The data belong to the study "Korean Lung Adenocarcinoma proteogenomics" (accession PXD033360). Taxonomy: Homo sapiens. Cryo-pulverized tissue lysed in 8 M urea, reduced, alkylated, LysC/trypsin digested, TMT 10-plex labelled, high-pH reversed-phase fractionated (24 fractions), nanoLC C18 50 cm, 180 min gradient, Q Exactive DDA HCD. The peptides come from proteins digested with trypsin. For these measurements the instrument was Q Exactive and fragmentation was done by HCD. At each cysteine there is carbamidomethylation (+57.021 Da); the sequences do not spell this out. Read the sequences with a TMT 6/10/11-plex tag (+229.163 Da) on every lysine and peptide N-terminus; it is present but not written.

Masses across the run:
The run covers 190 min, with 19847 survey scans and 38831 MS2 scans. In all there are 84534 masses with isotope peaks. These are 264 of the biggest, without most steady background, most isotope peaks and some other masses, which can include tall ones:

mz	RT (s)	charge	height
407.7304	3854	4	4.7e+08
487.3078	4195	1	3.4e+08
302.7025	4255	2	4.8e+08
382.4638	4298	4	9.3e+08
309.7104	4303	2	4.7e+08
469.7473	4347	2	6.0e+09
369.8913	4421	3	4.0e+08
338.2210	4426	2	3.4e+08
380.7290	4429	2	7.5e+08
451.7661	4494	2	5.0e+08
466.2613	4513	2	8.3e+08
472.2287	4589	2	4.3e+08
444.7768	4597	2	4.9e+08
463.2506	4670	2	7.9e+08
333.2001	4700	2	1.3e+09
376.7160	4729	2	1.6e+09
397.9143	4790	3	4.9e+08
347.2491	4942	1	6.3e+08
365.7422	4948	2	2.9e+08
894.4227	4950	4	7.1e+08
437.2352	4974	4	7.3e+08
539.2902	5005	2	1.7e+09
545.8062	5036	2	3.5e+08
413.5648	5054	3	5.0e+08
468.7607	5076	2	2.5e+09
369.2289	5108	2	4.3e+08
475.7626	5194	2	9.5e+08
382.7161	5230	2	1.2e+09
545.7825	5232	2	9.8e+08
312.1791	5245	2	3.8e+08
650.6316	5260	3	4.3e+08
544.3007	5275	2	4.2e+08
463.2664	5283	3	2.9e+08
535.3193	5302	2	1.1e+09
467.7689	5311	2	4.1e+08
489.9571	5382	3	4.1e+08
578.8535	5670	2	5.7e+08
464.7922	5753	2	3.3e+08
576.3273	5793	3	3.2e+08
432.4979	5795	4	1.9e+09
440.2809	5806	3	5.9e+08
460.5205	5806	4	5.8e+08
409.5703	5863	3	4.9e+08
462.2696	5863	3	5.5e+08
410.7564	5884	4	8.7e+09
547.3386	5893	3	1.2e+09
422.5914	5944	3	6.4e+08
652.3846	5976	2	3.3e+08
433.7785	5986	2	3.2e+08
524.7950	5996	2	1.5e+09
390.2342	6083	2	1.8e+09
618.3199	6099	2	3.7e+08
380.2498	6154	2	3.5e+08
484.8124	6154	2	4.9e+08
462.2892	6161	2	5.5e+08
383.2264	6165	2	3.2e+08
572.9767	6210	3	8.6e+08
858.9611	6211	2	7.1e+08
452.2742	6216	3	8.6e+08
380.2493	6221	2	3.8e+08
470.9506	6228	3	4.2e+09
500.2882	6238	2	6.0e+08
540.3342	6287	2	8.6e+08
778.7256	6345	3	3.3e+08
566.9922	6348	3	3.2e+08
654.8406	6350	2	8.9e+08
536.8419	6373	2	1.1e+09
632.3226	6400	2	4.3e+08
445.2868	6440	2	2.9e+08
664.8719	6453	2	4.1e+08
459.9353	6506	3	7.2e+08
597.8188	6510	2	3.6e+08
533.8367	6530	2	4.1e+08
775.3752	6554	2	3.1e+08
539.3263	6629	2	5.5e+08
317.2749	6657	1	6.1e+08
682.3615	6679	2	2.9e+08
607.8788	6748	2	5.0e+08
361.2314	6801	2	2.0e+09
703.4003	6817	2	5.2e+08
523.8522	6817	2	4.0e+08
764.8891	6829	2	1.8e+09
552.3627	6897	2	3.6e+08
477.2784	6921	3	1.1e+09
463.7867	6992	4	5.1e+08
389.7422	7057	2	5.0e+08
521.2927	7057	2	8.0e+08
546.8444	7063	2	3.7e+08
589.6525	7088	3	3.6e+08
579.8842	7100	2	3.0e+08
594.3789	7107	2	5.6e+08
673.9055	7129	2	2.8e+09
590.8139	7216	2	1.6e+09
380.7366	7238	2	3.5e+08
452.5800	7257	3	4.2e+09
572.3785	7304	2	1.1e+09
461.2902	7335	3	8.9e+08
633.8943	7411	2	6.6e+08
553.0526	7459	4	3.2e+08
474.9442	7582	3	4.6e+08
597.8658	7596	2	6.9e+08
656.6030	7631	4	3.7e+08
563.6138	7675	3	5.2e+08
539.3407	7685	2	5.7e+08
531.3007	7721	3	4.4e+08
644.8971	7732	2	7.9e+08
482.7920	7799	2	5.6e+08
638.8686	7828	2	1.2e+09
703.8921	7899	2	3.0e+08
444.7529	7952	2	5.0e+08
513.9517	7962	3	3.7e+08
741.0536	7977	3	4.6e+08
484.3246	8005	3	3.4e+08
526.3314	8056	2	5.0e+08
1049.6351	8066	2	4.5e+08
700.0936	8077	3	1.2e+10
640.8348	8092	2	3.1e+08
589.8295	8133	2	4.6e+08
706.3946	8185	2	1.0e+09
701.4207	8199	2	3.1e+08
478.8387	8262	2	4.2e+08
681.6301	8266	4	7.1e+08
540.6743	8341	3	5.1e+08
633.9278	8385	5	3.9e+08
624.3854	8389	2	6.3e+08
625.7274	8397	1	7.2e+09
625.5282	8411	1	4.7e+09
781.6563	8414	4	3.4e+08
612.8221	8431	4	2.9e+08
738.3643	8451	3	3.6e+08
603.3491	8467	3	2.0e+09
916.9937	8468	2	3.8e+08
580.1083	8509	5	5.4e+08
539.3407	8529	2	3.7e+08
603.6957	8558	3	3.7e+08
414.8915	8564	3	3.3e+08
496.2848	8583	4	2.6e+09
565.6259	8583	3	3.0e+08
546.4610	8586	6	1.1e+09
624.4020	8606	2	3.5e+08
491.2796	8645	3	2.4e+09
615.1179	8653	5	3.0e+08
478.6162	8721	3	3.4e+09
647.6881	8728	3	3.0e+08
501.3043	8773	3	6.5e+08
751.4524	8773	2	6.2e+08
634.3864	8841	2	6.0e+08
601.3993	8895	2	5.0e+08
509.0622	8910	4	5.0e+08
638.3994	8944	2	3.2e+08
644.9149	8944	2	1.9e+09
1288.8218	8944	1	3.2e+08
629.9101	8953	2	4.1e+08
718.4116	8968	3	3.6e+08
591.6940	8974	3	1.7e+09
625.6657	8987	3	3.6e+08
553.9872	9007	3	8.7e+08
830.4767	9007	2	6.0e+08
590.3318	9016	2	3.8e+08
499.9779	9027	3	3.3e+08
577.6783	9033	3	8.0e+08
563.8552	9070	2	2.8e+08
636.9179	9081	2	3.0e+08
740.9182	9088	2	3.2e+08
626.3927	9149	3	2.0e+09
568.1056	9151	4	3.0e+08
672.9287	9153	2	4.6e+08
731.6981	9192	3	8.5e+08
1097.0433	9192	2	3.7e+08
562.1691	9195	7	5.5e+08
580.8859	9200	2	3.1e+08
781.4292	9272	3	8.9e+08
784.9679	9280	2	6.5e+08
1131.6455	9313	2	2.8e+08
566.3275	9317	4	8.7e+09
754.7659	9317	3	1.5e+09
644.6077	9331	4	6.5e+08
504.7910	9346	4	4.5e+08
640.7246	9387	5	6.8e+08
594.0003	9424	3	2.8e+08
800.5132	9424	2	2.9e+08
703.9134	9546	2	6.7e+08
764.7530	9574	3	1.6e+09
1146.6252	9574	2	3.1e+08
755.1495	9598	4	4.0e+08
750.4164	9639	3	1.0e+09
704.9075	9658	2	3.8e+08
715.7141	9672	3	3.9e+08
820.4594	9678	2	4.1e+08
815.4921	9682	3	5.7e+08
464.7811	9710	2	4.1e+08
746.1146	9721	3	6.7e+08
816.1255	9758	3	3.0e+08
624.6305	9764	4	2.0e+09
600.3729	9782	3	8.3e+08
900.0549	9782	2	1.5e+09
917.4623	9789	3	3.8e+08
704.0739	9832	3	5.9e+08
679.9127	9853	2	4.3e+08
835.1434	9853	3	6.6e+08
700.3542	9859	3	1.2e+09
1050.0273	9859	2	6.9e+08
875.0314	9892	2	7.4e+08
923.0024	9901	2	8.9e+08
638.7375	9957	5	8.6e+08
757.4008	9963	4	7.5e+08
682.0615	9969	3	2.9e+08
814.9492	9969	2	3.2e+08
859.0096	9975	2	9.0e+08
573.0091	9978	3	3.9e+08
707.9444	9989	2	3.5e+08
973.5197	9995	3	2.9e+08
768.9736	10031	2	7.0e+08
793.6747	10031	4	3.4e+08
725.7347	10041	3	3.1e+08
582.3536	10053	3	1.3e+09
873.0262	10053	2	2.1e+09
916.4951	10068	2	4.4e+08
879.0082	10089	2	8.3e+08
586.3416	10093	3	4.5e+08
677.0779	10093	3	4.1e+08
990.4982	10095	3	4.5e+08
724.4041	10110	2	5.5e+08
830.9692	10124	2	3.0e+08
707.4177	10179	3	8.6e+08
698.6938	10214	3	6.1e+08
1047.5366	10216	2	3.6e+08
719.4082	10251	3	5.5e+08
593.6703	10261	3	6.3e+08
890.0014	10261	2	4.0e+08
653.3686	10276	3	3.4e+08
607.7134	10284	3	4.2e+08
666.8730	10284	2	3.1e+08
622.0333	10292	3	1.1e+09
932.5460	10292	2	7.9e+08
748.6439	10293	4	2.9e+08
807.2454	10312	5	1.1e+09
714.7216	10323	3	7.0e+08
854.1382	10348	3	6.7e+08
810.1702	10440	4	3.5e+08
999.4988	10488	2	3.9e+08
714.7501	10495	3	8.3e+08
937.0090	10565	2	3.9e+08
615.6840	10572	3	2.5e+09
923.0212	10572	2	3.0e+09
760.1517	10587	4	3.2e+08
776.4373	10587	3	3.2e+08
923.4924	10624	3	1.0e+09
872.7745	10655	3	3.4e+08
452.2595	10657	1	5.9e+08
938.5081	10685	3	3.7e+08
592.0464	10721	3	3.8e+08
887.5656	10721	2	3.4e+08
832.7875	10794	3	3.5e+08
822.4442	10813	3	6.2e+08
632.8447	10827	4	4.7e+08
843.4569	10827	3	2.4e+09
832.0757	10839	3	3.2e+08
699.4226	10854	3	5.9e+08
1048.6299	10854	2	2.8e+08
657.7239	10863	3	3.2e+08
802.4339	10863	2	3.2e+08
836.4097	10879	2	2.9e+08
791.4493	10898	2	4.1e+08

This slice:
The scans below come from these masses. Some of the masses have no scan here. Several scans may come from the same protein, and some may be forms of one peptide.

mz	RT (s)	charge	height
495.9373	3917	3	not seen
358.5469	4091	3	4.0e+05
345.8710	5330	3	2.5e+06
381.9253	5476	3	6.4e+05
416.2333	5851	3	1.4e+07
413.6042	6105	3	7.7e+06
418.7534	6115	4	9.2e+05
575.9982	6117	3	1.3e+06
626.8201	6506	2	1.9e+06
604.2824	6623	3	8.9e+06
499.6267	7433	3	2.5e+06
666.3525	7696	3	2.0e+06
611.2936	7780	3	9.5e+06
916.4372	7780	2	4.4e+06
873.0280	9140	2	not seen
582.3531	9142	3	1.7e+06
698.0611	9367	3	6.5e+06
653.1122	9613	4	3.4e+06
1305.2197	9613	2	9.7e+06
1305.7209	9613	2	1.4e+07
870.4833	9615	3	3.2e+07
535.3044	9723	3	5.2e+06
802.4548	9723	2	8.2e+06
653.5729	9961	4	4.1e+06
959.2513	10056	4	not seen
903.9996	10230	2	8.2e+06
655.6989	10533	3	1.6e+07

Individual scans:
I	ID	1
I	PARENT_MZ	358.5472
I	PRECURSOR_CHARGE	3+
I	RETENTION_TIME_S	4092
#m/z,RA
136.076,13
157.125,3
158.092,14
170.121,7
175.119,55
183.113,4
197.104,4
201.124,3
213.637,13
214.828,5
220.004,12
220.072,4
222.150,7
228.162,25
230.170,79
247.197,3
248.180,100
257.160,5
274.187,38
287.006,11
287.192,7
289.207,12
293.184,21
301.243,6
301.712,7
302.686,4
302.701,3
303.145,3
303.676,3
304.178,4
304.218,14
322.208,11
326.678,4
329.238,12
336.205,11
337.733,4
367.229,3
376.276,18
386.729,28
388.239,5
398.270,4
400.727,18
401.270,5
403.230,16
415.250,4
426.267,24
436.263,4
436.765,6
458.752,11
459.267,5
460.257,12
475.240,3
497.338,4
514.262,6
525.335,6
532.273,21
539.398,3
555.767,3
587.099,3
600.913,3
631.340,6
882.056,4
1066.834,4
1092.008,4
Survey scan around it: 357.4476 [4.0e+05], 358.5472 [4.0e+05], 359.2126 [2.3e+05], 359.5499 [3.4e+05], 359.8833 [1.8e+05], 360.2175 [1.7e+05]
Peak annotations: 230.170 -> whole tag, 175.119 -> y1, 274.187 -> y2, 426.267 -> b2-NH3, 532.273 -> y4, 400.727 -> b5++, 403.230 -> y3, 158.092 -> y1-NH3, 213.637 -> b2-NH3++, 336.205 -> b4++, 287.192 -> b1, 222.150 -> b2++, 514.262 -> y4-H2O, 631.340 -> y5, 525.335 -> b3-NH3, 257.160 -> y2-NH3
Ranked matches:
1. GRVEEVR (99%)
Source protein: Cyclin-dependent kinase inhibitor 2A (CDKN2A, P42771)

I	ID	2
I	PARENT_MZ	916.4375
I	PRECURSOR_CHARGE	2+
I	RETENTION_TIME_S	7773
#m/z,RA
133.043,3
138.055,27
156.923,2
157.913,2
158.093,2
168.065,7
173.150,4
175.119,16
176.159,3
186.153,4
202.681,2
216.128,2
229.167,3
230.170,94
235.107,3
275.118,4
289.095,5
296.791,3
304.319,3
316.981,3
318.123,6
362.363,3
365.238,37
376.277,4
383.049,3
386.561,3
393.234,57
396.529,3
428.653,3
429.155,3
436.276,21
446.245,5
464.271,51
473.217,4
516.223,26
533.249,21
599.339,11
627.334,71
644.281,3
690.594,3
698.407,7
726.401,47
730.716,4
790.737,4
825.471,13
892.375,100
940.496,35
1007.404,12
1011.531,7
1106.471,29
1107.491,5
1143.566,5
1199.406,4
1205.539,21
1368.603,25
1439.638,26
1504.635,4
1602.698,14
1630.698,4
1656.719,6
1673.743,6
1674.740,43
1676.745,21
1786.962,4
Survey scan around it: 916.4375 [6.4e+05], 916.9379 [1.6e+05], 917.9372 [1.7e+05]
Peak annotations: 892.375 -> y7, 230.170 -> whole tag, 627.334 -> b3, 393.234 -> b1, 464.271 -> b2, 726.401 -> b4, 365.238 -> a1, 940.496 -> b6, 1106.471 -> y9, 516.223 -> y4-NH3, 1439.638 -> y12, 1368.603 -> y11, 1205.539 -> y10, 533.249 -> y4, 436.276 -> a2, 175.119 -> y1, 825.471 -> b5, 1007.404 -> y8, 599.339 -> a3, 1011.531 -> b7, 698.407 -> a4, 318.123 -> y2-NH3, 289.095 -> int(CQ), 644.281 -> y5-NH3, 133.043 -> immonium C(cam), 235.107 -> int(AY), 158.093 -> y1-NH3
Ranked matches:
1. YAYVVDACQPTCR (99%)
Source protein: Mucin-5B (MUC5B, Q9HC84)

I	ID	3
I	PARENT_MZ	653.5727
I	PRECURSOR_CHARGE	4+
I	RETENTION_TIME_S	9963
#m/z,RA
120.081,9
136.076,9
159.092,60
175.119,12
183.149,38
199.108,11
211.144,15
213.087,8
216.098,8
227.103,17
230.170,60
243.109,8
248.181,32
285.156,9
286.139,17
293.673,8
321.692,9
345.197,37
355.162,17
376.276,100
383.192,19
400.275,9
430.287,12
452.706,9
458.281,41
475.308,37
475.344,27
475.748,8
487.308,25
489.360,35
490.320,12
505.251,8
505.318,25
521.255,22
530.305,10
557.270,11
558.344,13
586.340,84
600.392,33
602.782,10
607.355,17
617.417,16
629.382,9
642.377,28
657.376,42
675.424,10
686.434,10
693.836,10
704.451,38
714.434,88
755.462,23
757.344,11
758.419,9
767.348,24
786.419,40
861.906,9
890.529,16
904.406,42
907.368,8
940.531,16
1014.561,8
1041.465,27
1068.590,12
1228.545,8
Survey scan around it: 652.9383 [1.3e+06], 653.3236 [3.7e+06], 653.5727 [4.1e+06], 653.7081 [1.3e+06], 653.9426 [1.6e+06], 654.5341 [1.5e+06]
Peak annotations: 586.340 -> b3, 159.092 -> immonium W, 230.170 -> whole tag, 657.376 -> b4, 904.406 -> y7, 458.281 -> b2, 786.419 -> b5, 345.197 -> b1, 1041.465 -> y8, 767.348 -> y6, 383.192 -> int(PLGD), 286.139 -> int(LGD), 558.344 -> a3, 175.119 -> y1, 430.287 -> a2, 120.081 -> immonium F, 452.706 -> y7++, 758.419 -> a5, 629.382 -> a4, 861.906 -> y14++, 505.251 -> y4
Ranked matches:
1. DLQAETPLGDLWHHDFWGSR as its M+2 isotope (99%)
Source protein: Protein O-mannosyl-transferase TMTC4 (TMTC4, Q5T4D3)

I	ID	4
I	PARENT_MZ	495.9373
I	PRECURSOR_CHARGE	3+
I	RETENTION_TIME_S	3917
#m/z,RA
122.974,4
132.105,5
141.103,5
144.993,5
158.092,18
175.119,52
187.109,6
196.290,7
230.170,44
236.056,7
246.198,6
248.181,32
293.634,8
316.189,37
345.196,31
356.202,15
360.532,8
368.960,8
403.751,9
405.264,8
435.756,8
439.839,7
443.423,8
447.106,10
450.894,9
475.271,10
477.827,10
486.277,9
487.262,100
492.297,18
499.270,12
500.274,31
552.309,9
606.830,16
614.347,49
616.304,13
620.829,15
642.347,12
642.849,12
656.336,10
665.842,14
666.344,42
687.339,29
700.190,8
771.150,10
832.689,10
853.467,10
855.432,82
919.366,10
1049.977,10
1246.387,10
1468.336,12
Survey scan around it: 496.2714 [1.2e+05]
Peak annotations: 487.262 -> y5, 855.432 -> y9, 175.119 -> y1, 614.347 -> b4-NH3, 230.170 -> whole tag, 316.189 -> b4++, 500.274 -> b8++, 687.339 -> y7, 158.092 -> y1-NH3, 620.829 -> b11++, 356.202 -> b5-NH3++, 616.304 -> y6, 475.271 -> b3, 853.467 -> b7-NH3, 435.756 -> b7++
Ranked matches:
1. SASRPAAEPSGAR (99%)
Source protein: Protein FAM171A2 (FAM171A2, A8MVW0)

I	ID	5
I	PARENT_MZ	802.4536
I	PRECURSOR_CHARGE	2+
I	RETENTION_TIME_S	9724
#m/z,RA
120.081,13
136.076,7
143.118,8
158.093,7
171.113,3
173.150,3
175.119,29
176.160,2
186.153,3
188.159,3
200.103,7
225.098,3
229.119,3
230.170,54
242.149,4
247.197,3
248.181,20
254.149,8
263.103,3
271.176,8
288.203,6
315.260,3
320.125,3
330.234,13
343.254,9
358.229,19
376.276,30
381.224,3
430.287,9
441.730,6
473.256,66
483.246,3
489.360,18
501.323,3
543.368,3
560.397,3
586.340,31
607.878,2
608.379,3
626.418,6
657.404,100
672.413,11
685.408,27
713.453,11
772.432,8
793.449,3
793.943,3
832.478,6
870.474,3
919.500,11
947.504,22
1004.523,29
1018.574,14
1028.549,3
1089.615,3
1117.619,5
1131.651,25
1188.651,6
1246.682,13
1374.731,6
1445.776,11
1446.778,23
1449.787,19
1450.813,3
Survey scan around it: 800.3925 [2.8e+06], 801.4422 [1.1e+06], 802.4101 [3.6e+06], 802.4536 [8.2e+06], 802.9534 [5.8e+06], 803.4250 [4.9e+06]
Peak annotations: 657.404 -> y6, 473.256 -> b2, 230.170 -> whole tag, 586.340 -> b3, 1004.523 -> b7, 175.119 -> y1, 685.408 -> b4, 1131.651 -> y10, 947.504 -> b6, 358.229 -> b1, 1018.574 -> y9, 1246.682 -> y11, 330.234 -> a1, 120.081 -> immonium F, 919.500 -> y8, 271.176 -> y2-NH3, 772.432 -> y7, 143.118 -> int(GI-CO), 158.093 -> y1-NH3, 200.103 -> int(AQ), 1188.651 -> b9, 832.478 -> b5, 288.203 -> y2, 1117.619 -> b8, 242.149 -> int(QI), 793.943 -> precursor-NH3++, 1089.615 -> a8, 263.103 -> int(FD), 171.113 -> int(GI), 320.125 -> int(FDG), 793.449 -> precursor-H2O++, 229.119 -> int(DI)
Ranked matches:
1. QDIVFDGIAQIR (99%)
Source protein: 72 kDa type IV collagenase (MMP2, P08253)

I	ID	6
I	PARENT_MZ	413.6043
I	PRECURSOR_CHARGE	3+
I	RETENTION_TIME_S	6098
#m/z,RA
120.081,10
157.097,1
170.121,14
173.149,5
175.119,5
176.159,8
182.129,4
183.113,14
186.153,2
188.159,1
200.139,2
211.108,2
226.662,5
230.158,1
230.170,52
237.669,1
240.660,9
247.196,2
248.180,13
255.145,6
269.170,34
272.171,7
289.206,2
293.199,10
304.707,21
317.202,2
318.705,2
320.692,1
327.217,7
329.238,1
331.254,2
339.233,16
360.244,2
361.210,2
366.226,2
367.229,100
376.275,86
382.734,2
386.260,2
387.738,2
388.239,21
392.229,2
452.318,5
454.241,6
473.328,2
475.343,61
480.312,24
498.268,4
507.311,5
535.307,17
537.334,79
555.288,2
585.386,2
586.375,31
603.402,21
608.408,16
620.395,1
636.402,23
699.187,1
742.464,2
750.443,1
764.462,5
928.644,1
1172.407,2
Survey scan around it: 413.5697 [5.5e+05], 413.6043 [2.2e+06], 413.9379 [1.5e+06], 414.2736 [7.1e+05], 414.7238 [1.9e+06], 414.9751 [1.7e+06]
Peak annotations: 367.229 -> b1, 376.275 -> y1, 537.334 -> b3, 475.343 -> y2, 230.170 -> whole tag, 269.170 -> b3++, 586.375 -> y3-NH3, 480.312 -> b2, 636.402 -> b4, 603.402 -> y3, 608.408 -> a4, 339.233 -> a1, 240.660 -> b2++, 764.462 -> b5, 452.318 -> a2, 742.464 -> y5-NH3, 382.734 -> b5++, 318.705 -> b4++, 157.097 -> int(GV)
Ranked matches:
1. HLGVQVK (99%)
Source protein: Dolichyl-diphosphooligosaccharide--protein glycosyltransferase subunit 1 (RPN1, P04843)

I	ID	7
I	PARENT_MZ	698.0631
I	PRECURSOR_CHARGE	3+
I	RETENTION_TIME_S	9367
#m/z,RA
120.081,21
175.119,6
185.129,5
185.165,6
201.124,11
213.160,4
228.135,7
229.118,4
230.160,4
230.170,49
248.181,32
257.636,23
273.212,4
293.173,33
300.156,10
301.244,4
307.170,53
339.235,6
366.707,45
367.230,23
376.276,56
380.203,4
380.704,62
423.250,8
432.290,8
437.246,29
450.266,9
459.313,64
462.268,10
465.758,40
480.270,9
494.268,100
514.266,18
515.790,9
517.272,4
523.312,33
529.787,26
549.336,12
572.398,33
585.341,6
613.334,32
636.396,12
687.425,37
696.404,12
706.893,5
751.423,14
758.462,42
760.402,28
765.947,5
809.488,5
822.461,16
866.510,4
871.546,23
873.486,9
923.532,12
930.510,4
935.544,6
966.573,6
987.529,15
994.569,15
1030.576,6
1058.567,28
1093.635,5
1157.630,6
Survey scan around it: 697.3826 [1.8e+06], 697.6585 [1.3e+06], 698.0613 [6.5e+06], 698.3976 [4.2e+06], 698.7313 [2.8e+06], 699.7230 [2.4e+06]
Peak annotations: 494.268 -> b7++, 459.313 -> y2-CH4SO, 380.704 -> b4++, 376.276 -> y1, 307.170 -> b3++, 230.170 -> whole tag, 758.462 -> y5-CH4SO, 465.758 -> b6++, 687.425 -> y4-CH4SO, 523.312 -> y2, 572.398 -> y3-CH4SO, 613.334 -> b3, 437.246 -> b5++, 760.402 -> b4, 1058.567 -> b8, 529.787 -> b8++, 871.546 -> y6-CH4SO, 367.230 -> b1, 257.636 -> b2++, 120.081 -> immonium F, 514.266 -> b2, 822.461 -> y5, 994.569 -> b8-CH4SO, 987.529 -> b7, 751.423 -> y4, 549.336 -> b3-CH4SO, 696.404 -> b4-CH4SO, 923.532 -> b7-CH4SO, 636.396 -> y3, 201.124 -> int(DI-CO), 300.156 -> int(LAD), 450.266 -> b2-CH4SO, 873.486 -> b5, 228.135 -> int(LGG), 585.341 -> a3, 185.165 -> int(VL-CO), 1030.576 -> a8, 339.235 -> a1, 935.544 -> y6, 1157.630 -> b9, 185.129 -> int(LA), 809.488 -> b5-CH4SO, 1093.635 -> b9-CH4SO, 930.510 -> b6, 213.160 -> int(VL), 866.510 -> b6-CH4SO, 229.118 -> int(DI)
Ranked matches:
1. HM(ox)VFLGGAVLADIM(ox)K (99%)
Source protein: Actin-related protein 2 (ACTR2, P61160)

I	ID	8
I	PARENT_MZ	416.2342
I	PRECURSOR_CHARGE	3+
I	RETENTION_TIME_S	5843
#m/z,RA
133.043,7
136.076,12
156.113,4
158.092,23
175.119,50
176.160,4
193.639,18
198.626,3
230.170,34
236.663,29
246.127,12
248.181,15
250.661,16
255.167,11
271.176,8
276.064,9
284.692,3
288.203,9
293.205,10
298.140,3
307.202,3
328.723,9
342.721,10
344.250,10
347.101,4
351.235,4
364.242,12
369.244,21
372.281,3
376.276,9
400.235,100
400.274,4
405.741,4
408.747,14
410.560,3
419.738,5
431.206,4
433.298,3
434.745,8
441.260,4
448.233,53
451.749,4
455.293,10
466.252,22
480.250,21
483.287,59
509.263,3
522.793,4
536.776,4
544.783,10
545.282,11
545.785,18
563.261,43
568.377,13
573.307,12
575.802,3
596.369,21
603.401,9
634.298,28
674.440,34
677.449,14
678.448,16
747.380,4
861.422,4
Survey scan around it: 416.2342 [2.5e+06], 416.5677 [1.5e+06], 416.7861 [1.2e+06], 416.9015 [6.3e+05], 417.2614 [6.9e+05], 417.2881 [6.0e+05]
Peak annotations: 400.235 -> b5++, 483.287 -> b2-NH3, 448.233 -> y3, 175.119 -> y1, 563.261 -> y4, 230.170 -> whole tag, 634.298 -> y5, 158.092 -> y1-NH3, 596.369 -> b3-NH3, 480.250 -> b6++, 193.639 -> b1++, 250.661 -> b2++, 342.721 -> b4++, 288.203 -> y2, 276.064 -> int(DC), 271.176 -> y2-NH3, 133.043 -> immonium C(cam), 347.101 -> int(ADC), 861.422 -> y7, 747.380 -> y6, 431.206 -> y3-NH3, 307.202 -> b3++, 410.560 -> precursor-NH3+++
Ranked matches:
1. RNLADCLR (99%)
Source protein: Proteasome subunit beta type-2 (PSMB2, P49721)

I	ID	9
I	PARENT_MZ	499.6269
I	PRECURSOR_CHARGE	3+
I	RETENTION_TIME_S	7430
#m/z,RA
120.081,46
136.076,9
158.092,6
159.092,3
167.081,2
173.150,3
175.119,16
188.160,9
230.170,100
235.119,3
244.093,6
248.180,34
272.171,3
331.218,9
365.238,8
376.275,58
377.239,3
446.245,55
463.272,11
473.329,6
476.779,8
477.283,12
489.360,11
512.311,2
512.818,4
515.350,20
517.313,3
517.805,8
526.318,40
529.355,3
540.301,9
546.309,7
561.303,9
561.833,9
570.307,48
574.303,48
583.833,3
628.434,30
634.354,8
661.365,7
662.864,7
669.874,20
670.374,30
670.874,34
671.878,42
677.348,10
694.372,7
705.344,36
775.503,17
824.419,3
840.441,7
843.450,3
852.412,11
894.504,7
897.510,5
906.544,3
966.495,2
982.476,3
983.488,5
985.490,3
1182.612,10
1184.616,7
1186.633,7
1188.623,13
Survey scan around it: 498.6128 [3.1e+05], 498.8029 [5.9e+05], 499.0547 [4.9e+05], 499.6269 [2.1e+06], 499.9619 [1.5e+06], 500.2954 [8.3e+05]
Peak annotations: 230.170 -> whole tag, 376.275 -> y1, 446.245 -> b2, 574.303 -> b3, 120.081 -> immonium F, 526.318 -> y6++, 705.344 -> b4, 628.434 -> y3-NH3, 515.350 -> y2-NH3, 775.503 -> y4-NH3, 852.412 -> b5, 677.348 -> a4, 561.303 -> b7++, 331.218 -> b1, 517.805 -> y6-NH3++, 546.309 -> a3, 244.093 -> int(DQ), 583.833 -> y7++, 824.419 -> a5, 906.544 -> y5-NH3
Ranked matches:
1. TDQMFLRK (99%)
Source protein: Protein phosphatase 1F (PPM1F, P49593)

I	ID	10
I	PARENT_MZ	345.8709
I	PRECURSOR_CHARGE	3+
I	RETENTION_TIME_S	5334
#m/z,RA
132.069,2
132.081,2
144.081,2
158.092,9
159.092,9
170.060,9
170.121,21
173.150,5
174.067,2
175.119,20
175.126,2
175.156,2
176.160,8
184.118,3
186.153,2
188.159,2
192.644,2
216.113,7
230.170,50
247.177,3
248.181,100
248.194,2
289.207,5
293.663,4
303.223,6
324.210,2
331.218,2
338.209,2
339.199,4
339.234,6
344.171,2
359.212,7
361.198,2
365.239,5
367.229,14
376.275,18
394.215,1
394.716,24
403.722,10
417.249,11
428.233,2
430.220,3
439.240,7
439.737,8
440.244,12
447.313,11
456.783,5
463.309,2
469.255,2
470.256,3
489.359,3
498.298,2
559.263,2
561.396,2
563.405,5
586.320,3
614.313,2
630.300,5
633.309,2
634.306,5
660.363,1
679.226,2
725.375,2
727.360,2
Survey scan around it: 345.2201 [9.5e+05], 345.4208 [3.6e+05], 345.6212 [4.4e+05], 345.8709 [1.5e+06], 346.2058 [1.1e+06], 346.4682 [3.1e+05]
Peak annotations: -
Ranked matches: unassigned

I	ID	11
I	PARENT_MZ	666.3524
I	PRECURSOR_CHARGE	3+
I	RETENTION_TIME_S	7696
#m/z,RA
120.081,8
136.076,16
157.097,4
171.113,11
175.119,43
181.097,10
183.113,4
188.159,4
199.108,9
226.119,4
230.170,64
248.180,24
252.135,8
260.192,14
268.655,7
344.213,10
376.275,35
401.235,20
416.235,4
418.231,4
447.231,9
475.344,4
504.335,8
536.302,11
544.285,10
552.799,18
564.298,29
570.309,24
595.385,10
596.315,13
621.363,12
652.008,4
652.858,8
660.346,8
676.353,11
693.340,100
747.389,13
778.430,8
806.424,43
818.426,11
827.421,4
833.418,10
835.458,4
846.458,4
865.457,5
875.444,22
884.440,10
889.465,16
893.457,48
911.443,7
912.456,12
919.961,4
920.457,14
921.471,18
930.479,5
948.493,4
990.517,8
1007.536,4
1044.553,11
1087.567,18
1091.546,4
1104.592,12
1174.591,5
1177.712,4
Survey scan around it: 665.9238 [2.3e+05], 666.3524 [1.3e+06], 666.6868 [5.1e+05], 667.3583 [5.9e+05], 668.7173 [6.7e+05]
Peak annotations: 693.340 -> b4, 230.170 -> whole tag, 893.457 -> b6, 175.119 -> y1, 806.424 -> b5, 564.298 -> b3, 875.444 -> b6-H2O, 401.235 -> b2, 552.799 -> y10++, 1087.567 -> y10-NH3, 136.076 -> immonium Y, 889.465 -> y8-NH3, 747.389 -> y6-NH3, 596.315 -> y11++, 1104.592 -> y10, 171.113 -> int(PT-CO), 536.302 -> a3, 676.353 -> y5-NH3, 818.426 -> y7-NH3, 181.097 -> int(PT-H2O), 344.213 -> b1, 544.285 -> y10-NH3++, 199.108 -> int(PT), 778.430 -> a5, 990.517 -> b7, 660.346 -> precursor-H2O+++, 652.858 -> y12++, 120.081 -> immonium F, 1174.591 -> y11-NH3, 865.457 -> a6, 418.231 -> y7++, 835.458 -> y7, 1007.536 -> y9, 827.421 -> y15++
Ranked matches:
1. NGYELSPTAAANFTRR (99%)
Source protein: Proteasome subunit beta type-2 (PSMB2, P49721)

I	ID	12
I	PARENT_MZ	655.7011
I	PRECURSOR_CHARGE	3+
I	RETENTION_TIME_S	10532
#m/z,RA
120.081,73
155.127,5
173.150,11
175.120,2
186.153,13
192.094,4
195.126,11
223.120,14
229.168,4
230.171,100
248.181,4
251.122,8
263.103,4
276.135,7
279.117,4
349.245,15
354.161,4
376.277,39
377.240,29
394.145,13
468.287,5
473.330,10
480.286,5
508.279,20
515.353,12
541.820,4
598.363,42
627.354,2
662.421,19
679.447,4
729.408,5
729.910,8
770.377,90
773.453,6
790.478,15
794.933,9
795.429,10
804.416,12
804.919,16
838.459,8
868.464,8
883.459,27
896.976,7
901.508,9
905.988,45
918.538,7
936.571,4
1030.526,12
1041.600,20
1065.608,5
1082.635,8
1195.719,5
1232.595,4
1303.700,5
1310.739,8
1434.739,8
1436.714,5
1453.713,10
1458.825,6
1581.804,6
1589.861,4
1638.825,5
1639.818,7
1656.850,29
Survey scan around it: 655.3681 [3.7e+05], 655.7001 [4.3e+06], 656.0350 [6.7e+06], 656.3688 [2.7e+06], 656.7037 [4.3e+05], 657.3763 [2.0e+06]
Peak annotations: 230.171 -> whole tag, 770.377 -> b4, 120.081 -> immonium F, 598.363 -> y7++, 376.277 -> y1, 377.240 -> b1, 883.459 -> b5, 508.279 -> b2, 662.421 -> y3-NH3, 349.245 -> a1, 790.478 -> y4-NH3, 394.145 -> int(MFD), 1030.526 -> b6, 515.353 -> y2-NH3, 795.429 -> y10++ iso1, 794.933 -> y10++, 1082.635 -> y6, 251.122 -> int(MF-CO), 1310.739 -> y8, 729.910 -> y9++ iso1, 918.538 -> y5-NH3, 276.135 -> int(FQ), 480.286 -> a2, 468.287 -> y5++, 729.408 -> y9++, 1195.719 -> y7, 1065.608 -> y6-NH3, 279.117 -> int(MF), 541.820 -> y6++, 679.447 -> y3, 263.103 -> int(FD), 627.354 -> a3
Ranked matches:
1. FMFDLFQQFRK (99%)
Source protein: Serpin B3 (SERPINB3, P29508) (or a close relative)

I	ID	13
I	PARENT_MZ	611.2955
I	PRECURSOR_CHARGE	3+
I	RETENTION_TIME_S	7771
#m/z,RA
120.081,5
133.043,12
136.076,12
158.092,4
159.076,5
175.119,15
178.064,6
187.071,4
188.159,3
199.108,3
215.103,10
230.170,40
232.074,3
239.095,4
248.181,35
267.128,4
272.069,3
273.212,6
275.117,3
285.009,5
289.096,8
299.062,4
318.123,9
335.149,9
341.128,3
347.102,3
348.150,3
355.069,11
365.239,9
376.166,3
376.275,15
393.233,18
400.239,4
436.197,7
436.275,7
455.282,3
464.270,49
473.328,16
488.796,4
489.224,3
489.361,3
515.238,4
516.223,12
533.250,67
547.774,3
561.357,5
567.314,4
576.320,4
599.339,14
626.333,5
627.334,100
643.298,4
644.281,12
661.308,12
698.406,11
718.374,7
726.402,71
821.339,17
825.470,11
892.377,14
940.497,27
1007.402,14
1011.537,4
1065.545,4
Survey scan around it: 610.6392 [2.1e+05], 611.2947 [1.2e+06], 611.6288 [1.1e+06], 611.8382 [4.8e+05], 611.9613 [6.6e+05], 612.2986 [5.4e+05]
The same neutral mass as scan 2, in a different charge state and at about the same time. Recurring here: that scan's b4, b5, b6, b7, y1, y4, y7 and y8.
Peak annotations: 627.334 -> b3, 726.402 -> b4, 533.250 -> y4, 464.270 -> b2, 230.170 -> whole tag, 940.497 -> b6, 393.233 -> b1, 821.339 -> y6, 175.119 -> y1, 1007.402 -> y8, 892.377 -> y7, 599.339 -> a3, 133.043 -> immonium C(cam), 516.223 -> y4-NH3, 136.076 -> immonium Y, 661.308 -> y5, 644.281 -> y5-NH3, 698.406 -> a4, 825.470 -> b5, 215.103 -> int(VD), 318.123 -> y2-NH3, 365.239 -> a1, 335.149 -> y2, 289.096 -> int(CQ), 436.197 -> y3, 436.275 -> a2, 159.076 -> int(DA-CO), 515.238 -> y4-H2O, 643.298 -> y5-H2O, 267.128 -> y4++, 1011.537 -> b7, 187.071 -> int(DA), 158.092 -> y1-NH3, 199.108 -> int(PT), 347.102 -> int(DAC), 232.074 -> int(AC)
Ranked matches:
1. YAYVVDACQPTCR (99%)
Source protein: Mucin-5B (MUC5B, Q9HC84)

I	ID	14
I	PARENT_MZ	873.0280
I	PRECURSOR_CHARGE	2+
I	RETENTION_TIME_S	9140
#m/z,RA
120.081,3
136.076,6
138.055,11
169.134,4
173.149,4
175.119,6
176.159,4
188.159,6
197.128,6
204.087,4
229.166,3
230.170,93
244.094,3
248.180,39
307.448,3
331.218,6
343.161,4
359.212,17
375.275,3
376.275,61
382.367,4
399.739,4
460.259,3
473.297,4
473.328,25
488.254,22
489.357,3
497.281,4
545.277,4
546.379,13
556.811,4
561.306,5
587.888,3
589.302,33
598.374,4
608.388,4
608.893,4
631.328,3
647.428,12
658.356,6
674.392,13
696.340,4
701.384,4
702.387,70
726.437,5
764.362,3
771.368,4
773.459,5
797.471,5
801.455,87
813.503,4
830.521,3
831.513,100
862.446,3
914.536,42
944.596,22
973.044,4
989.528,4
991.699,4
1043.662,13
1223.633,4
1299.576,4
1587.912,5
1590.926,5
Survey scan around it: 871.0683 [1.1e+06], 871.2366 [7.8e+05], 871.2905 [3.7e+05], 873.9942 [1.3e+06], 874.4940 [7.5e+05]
Peak annotations: 831.513 -> y6, 230.170 -> whole tag, 801.455 -> b5, 702.387 -> b4, 376.275 -> y1, 914.536 -> b6, 589.302 -> b3, 944.596 -> y7, 488.254 -> b2, 359.212 -> b1, 674.392 -> a4, 1043.662 -> y8, 546.379 -> y3, 647.428 -> y4, 331.218 -> a1, 773.459 -> a5, 561.306 -> a3, 813.503 -> y6-H2O, 343.161 -> int(PSTG), 460.259 -> a2, 489.357 -> y2
Ranked matches:
1. EETLVIPSTGIK (99%)
Source protein: Protein LTV1 homolog (LTV1, Q96GA3)

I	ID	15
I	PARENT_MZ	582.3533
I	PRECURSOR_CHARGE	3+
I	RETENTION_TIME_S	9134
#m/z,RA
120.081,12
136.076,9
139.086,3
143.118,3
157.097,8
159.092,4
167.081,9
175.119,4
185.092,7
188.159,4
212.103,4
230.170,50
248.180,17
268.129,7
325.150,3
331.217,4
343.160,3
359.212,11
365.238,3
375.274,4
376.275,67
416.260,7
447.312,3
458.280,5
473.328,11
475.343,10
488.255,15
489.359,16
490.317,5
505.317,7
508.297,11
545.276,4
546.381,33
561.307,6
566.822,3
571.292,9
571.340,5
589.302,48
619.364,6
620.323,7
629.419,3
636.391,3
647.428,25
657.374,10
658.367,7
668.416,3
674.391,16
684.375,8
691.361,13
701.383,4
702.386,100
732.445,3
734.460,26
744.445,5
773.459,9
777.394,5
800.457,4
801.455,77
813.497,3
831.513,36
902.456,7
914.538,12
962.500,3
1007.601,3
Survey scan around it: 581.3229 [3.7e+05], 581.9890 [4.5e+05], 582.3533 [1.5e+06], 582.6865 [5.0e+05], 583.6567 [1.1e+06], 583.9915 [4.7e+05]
The same neutral mass as scan 14, at another charge and at about the same time. Recurring here: scan 14's b4, b5, b6, y1, y2, y3, y4 and y6.
Peak annotations: 702.386 -> b4, 801.455 -> b5, 376.275 -> y1, 230.170 -> whole tag, 589.302 -> b3, 831.513 -> y6, 546.381 -> y3, 734.460 -> y5, 647.428 -> y4, 674.391 -> a4, 489.359 -> y2, 488.255 -> b2, 914.538 -> b6, 359.212 -> b1, 773.459 -> a5, 571.292 -> b3-H2O, 167.081 -> int(PS-H2O), 157.097 -> int(PS-CO), 684.375 -> b4-H2O, 185.092 -> int(PS), 416.260 -> y6++, 561.307 -> a3, 331.217 -> a1, 343.160 -> int(PSTG), 629.419 -> y4-H2O, 813.497 -> y6-H2O
Ranked matches:
1. EETLVIPSTGIK (99%)
Source protein: Protein LTV1 homolog (LTV1, Q96GA3)

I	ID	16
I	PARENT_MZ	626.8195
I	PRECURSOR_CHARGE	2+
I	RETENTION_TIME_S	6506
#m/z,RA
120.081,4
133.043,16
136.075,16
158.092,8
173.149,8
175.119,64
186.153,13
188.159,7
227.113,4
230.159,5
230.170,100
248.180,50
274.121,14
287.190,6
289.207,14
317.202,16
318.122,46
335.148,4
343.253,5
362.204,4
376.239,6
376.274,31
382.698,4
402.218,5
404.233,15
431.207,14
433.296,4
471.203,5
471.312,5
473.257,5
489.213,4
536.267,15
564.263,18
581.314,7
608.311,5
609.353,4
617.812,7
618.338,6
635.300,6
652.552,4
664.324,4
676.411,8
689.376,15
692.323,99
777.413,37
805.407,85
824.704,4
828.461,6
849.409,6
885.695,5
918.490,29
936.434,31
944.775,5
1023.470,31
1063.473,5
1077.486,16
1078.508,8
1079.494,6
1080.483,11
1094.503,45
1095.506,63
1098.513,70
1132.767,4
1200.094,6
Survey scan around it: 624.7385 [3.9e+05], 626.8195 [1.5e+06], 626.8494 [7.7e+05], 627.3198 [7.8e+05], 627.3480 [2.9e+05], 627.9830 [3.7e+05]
Peak annotations: 230.170 -> whole tag, 692.323 -> b5, 805.407 -> b6, 175.119 -> y1, 318.122 -> y2-NH3, 777.413 -> a6, 936.434 -> y8, 918.490 -> b7, 564.263 -> b3, 317.202 -> b1, 133.043 -> immonium C(cam), 404.233 -> b2, 689.376 -> y6, 536.267 -> a3, 274.121 -> int(LC), 431.207 -> y3-NH3, 289.207 -> a1, 158.092 -> y1-NH3, 617.812 -> precursor-H2O++, 376.239 -> a2, 635.300 -> b4, 618.338 -> y5, 849.409 -> y7, 335.148 -> y2, 664.324 -> a5
Ranked matches:
1. SSCAGLLCR (99%)
Source protein: Integrator complex assembly factor BRAT1 (BRAT1, Q6PJG6)

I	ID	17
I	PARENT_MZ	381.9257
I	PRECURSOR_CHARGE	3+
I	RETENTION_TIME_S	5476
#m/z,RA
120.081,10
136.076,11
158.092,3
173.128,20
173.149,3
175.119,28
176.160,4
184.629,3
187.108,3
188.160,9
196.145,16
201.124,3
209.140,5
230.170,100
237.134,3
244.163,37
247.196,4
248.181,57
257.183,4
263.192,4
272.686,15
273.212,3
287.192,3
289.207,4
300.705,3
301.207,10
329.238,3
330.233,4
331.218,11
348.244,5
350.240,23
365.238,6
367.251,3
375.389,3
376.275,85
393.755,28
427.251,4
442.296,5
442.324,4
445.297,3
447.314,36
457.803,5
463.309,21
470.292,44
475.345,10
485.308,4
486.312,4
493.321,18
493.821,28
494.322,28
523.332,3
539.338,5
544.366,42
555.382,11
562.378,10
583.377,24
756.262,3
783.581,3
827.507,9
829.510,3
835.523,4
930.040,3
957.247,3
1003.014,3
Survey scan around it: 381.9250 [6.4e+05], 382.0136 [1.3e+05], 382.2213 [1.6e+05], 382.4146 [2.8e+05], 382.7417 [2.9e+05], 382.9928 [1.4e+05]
Peak annotations: -
Ranked matches: unidentified

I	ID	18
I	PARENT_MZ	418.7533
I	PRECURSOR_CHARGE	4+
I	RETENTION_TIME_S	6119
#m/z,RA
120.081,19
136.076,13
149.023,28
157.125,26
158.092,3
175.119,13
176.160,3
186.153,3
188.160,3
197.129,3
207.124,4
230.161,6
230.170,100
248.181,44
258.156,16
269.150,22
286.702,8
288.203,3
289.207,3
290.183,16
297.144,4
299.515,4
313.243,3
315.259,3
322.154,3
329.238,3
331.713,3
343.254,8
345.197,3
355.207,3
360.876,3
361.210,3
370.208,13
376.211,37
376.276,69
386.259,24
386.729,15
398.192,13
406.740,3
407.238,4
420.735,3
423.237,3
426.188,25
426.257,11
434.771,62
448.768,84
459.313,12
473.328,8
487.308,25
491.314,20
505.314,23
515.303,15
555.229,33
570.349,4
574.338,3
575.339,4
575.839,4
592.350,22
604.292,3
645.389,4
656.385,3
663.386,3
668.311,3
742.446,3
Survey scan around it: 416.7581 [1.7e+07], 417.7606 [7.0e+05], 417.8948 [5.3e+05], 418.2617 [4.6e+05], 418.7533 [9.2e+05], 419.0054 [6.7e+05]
Peak annotations: 230.170 -> whole tag, 448.768 -> b5++, 376.276 -> y1, 487.308 -> y2-H2O, 505.314 -> y2, 592.350 -> y3, 136.076 -> immonium Y, 343.254 -> b1, 575.839 -> b8-H2O++ iso1, 299.515 -> b5+++, 645.389 -> b3-NH3, 575.339 -> b8-H2O++, 663.386 -> y4, 574.338 -> y3-H2O, 315.259 -> a1, 331.713 -> b3++, 742.446 -> b4-NH3
Ranked matches:
1. LYRPHLASEK (99%)
Source protein: Tyrosine-protein kinase BTK (BTK, Q06187)

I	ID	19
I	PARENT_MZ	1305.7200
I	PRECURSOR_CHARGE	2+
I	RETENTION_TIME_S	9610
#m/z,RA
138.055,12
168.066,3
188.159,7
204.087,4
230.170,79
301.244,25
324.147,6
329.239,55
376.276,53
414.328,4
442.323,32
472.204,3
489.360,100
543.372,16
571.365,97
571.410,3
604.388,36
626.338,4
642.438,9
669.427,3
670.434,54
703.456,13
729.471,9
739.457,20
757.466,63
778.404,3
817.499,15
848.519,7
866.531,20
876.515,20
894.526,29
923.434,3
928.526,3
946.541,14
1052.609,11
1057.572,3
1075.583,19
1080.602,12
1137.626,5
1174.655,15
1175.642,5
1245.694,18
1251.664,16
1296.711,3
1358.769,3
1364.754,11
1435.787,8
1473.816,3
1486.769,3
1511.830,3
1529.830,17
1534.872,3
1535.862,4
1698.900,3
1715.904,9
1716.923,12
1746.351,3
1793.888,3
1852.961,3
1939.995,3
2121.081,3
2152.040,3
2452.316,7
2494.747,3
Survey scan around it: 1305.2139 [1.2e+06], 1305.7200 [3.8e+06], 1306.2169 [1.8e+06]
Peak annotations: 489.360 -> y2, 571.365 -> b3, 230.170 -> whole tag, 757.466 -> b5, 329.239 -> b1, 670.434 -> b4, 376.276 -> y1, 604.388 -> y3, 442.323 -> b2, 894.526 -> b6, 301.244 -> a1, 876.515 -> b6-H2O, 866.531 -> a6, 739.457 -> b5-H2O, 1075.583 -> y7, 1245.694 -> y9, 1529.830 -> y12, 1251.664 -> b9, 543.372 -> a3, 1174.655 -> y8, 817.499 -> y5, 946.541 -> y6, 703.456 -> y4, 1080.602 -> b7, 1052.609 -> a7, 1364.754 -> b10, 642.438 -> a4, 1715.904 -> y13, 729.471 -> a5, 1435.787 -> b11, 324.147 -> int(HW), 1137.626 -> b8, 414.328 -> a2, 1535.862 -> b12 iso1, 626.338 -> b9++, 2121.081 -> b17, 1057.572 -> y7-H2O, 1534.872 -> b12, 1358.769 -> y10, 928.526 -> y6-H2O, 1939.995 -> y15, 1296.711 -> precursor-NH3++, 1852.961 -> y14, 472.204 -> int(VEEN), 1698.900 -> y13-NH3, 1511.830 -> y12-H2O
Ranked matches:
1. VIEVSHWGNIAVEENVDLK as its M+1 isotope (99%)
Source protein: Dolichyl-diphosphooligosaccharide--protein glycosyltransferase subunit 1 (RPN1, P04843)

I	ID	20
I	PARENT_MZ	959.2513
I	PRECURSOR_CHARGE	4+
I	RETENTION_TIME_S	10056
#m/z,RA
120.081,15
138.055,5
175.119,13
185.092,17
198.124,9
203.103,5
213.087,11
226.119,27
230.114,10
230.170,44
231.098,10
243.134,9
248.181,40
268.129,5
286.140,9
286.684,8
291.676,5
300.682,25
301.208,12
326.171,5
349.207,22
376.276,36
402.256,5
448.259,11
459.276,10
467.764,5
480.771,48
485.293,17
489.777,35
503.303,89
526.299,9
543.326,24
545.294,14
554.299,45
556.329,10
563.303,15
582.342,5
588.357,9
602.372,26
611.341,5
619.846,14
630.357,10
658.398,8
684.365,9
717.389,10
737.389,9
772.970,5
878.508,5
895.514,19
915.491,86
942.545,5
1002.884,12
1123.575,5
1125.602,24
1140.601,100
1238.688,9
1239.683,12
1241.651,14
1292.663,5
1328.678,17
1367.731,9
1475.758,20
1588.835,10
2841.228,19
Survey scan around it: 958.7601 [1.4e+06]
Peak annotations: 1140.601 -> y11, 503.303 -> b3, 915.491 -> y9, 230.170 -> whole tag, 226.119 -> int(PQ), 1125.602 -> b9, 543.326 -> y5, 1475.758 -> y14, 895.514 -> b7, 1328.678 -> y13, 185.092 -> int(SP), 485.293 -> b3-H2O, 120.081 -> immonium F, 1241.651 -> y12, 175.119 -> y1, 1239.683 -> b10 iso1, 301.208 -> b1, 213.087 -> int(TE-H2O), 231.098 -> int(TE), 717.389 -> y7, 1588.835 -> y15, 630.357 -> y6, 230.114 -> int(TQ), 286.140 -> int(STP), 1238.688 -> b10, 526.299 -> y5-NH3, 198.124 -> int(PQ-CO), 1367.731 -> b11, 243.134 -> int(EL), 402.256 -> b2, 1123.575 -> y11-NH3, 268.129 -> int(STP-H2O), 582.342 -> b4-H2O, 203.103 -> int(TT)
Ranked matches:
1. ATTPPPTTELETATTTTTQALFSTPQPTSSPGLTR as its M+2 isotope (98%)
Source protein: Mucin-5B (MUC5B, Q9HC84)

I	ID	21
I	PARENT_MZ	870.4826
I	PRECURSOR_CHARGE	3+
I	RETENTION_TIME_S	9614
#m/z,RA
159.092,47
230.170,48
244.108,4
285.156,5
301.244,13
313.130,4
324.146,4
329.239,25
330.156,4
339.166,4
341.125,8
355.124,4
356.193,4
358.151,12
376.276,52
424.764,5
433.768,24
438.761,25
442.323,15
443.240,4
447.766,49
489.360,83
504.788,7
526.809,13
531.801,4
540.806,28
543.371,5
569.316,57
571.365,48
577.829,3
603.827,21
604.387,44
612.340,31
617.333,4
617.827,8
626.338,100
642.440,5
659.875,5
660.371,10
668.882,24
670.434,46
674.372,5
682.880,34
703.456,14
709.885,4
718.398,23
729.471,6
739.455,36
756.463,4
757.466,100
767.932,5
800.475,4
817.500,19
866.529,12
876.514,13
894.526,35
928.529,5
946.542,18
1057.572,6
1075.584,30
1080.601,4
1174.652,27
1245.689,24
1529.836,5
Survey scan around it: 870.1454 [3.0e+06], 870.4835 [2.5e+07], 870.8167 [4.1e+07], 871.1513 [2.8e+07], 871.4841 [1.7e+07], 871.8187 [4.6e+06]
Peak annotations: 757.466 -> b5, 626.338 -> b9++, 489.360 -> y2, 569.316 -> b8++, 376.276 -> y1, 447.766 -> b6++, 230.170 -> whole tag, 571.365 -> b3, 159.092 -> immonium W, 670.434 -> b4, 604.387 -> y3, 739.455 -> b5-H2O, 894.526 -> b6, 682.880 -> b10++, 1075.584 -> y7, 540.806 -> b7++, 1174.652 -> y8, 329.239 -> b1, 438.761 -> b6-H2O++, 1245.689 -> y9, 718.398 -> b11++, 817.500 -> y5, 946.542 -> y6, 442.323 -> b2, 703.456 -> y4, 876.514 -> b6-H2O, 301.244 -> a1, 358.151 -> int(WGN), 866.529 -> a6, 617.827 -> b9-NH3++, 1057.572 -> y7-H2O, 729.471 -> a5, 543.371 -> a3, 642.440 -> a4, 767.932 -> b12++, 1529.836 -> y12, 285.156 -> int(GNI), 674.372 -> b10-NH3++, 928.529 -> y6-H2O, 617.333 -> b9-H2O++, 709.885 -> b11-NH3++, 324.146 -> int(HW), 244.108 -> int(WG), 800.475 -> y5-NH3, 1080.601 -> b7, 531.801 -> b7-H2O++, 356.193 -> int(GNIA)
Ranked matches:
1. VIEVSHWGNIAVEENVDLK (99%)
Source protein: Dolichyl-diphosphooligosaccharide--protein glycosyltransferase subunit 1 (RPN1, P04843)

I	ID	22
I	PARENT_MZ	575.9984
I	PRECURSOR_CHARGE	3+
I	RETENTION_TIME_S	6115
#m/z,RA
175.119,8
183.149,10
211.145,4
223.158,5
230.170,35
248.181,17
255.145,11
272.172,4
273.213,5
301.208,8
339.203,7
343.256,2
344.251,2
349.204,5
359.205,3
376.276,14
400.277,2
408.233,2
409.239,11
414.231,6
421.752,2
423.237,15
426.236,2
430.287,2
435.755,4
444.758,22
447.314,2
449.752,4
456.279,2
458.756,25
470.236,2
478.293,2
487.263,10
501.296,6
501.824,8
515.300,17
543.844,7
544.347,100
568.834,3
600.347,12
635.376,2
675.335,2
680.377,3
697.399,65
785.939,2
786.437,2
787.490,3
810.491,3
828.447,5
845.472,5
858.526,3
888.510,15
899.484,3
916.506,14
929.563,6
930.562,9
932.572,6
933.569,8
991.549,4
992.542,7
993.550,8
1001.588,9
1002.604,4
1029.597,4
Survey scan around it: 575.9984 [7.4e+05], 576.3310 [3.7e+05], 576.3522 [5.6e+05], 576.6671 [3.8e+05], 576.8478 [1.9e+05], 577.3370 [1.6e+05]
Peak annotations: 697.399 -> y6, 230.170 -> whole tag, 458.756 -> b7++, 515.300 -> b8++, 423.237 -> b6++, 888.510 -> a7, 916.506 -> b7, 600.347 -> y5, 255.145 -> y2-NH3, 487.263 -> y4, 175.119 -> y1, 339.203 -> int(PLQ), 414.231 -> b6-H2O++, 349.204 -> y6++, 828.447 -> b6-NH3, 845.472 -> b6, 1029.597 -> b8, 449.752 -> b7-H2O++, 272.172 -> y2, 899.484 -> b7-NH3, 359.205 -> y3, 680.377 -> y6-NH3, 810.491 -> y7, 456.279 -> b2-NH3, 470.236 -> y4-NH3, 426.236 -> int(PLQS)
Ranked matches:
1. RSPTSSAIPLQSPR (99%)
Source protein: Microtubule-associated tumor suppressor 1 (MTUS1, Q9ULD2)

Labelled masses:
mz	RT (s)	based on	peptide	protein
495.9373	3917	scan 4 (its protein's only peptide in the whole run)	SASRPAAEPSGAR	FAM171A2 (rests on one peptide)
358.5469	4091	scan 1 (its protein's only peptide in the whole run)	GRVEEVR	CDKN2A (rests on one peptide)
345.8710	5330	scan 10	unlabelled	-
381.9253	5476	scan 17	unlabelled	-
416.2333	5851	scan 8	RNLADCLR	PSMB2
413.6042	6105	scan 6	HLGVQVK	RPN1
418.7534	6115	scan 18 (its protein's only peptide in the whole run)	LYRPHLASEK	BTK (rests on one peptide)
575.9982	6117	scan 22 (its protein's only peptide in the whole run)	RSPTSSAIPLQSPR	MTUS1 (rests on one peptide)
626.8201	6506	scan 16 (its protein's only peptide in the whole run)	SSCAGLLCR	BRAT1 (rests on one peptide)
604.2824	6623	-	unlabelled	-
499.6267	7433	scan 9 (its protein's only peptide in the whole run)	TDQMFLRK	PPM1F (rests on one peptide)
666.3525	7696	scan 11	NGYELSPTAAANFTRR	PSMB2
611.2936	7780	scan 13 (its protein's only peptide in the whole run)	YAYVVDACQPTCR	MUC5B (rests on one peptide)
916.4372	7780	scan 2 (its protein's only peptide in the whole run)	YAYVVDACQPTCR	MUC5B (rests on one peptide)
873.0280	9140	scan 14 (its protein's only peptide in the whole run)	EETLVIPSTGIK	LTV1 (rests on one peptide)
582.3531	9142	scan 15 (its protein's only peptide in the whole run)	EETLVIPSTGIK	LTV1 (rests on one peptide)
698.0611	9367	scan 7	HM(ox)VFLGGAVLADIM(ox)K	ACTR2
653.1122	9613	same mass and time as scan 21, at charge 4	VIEVSHWGNIAVEENVDLK	RPN1
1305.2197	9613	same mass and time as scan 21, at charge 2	VIEVSHWGNIAVEENVDLK	RPN1
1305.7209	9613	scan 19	VIEVSHWGNIAVEENVDLK as its M+1 isotope	RPN1
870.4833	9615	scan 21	VIEVSHWGNIAVEENVDLK	RPN1
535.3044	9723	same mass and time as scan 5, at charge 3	QDIVFDGIAQIR	MMP2
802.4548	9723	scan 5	QDIVFDGIAQIR	MMP2
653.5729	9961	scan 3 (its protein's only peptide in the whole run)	DLQAETPLGDLWHHDFWGSR as its M+2 isotope	TMTC4 (rests on one peptide)
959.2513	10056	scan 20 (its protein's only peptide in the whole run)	ATTPPPTTELETATTTTTQALFSTPQPTSSPGLTR as its M+2 isotope	MUC5B (rests on one peptide)
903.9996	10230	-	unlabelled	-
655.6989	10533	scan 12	FMFDLFQQFRK	SERPINB3 (or a close relative)

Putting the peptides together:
- Scans 2, 13 and 20: 2 peptides of Mucin-5B (MUC5B, Q9HC84). These scans cover residues 701-713 and 1607-1641 of its 5762 residues.
- Scans 6, 19 and 21: 2 peptides of Dolichyl-diphosphooligosaccharide--protein glycosyltransferase subunit 1 (RPN1, P04843). These scans cover residues 83-89 and 233-251 of its 607 residues.
- Scans 8 and 11: 2 peptides of Proteasome subunit beta type-2 (PSMB2, P49721). These scans cover residues 71-93 of its 201 residues.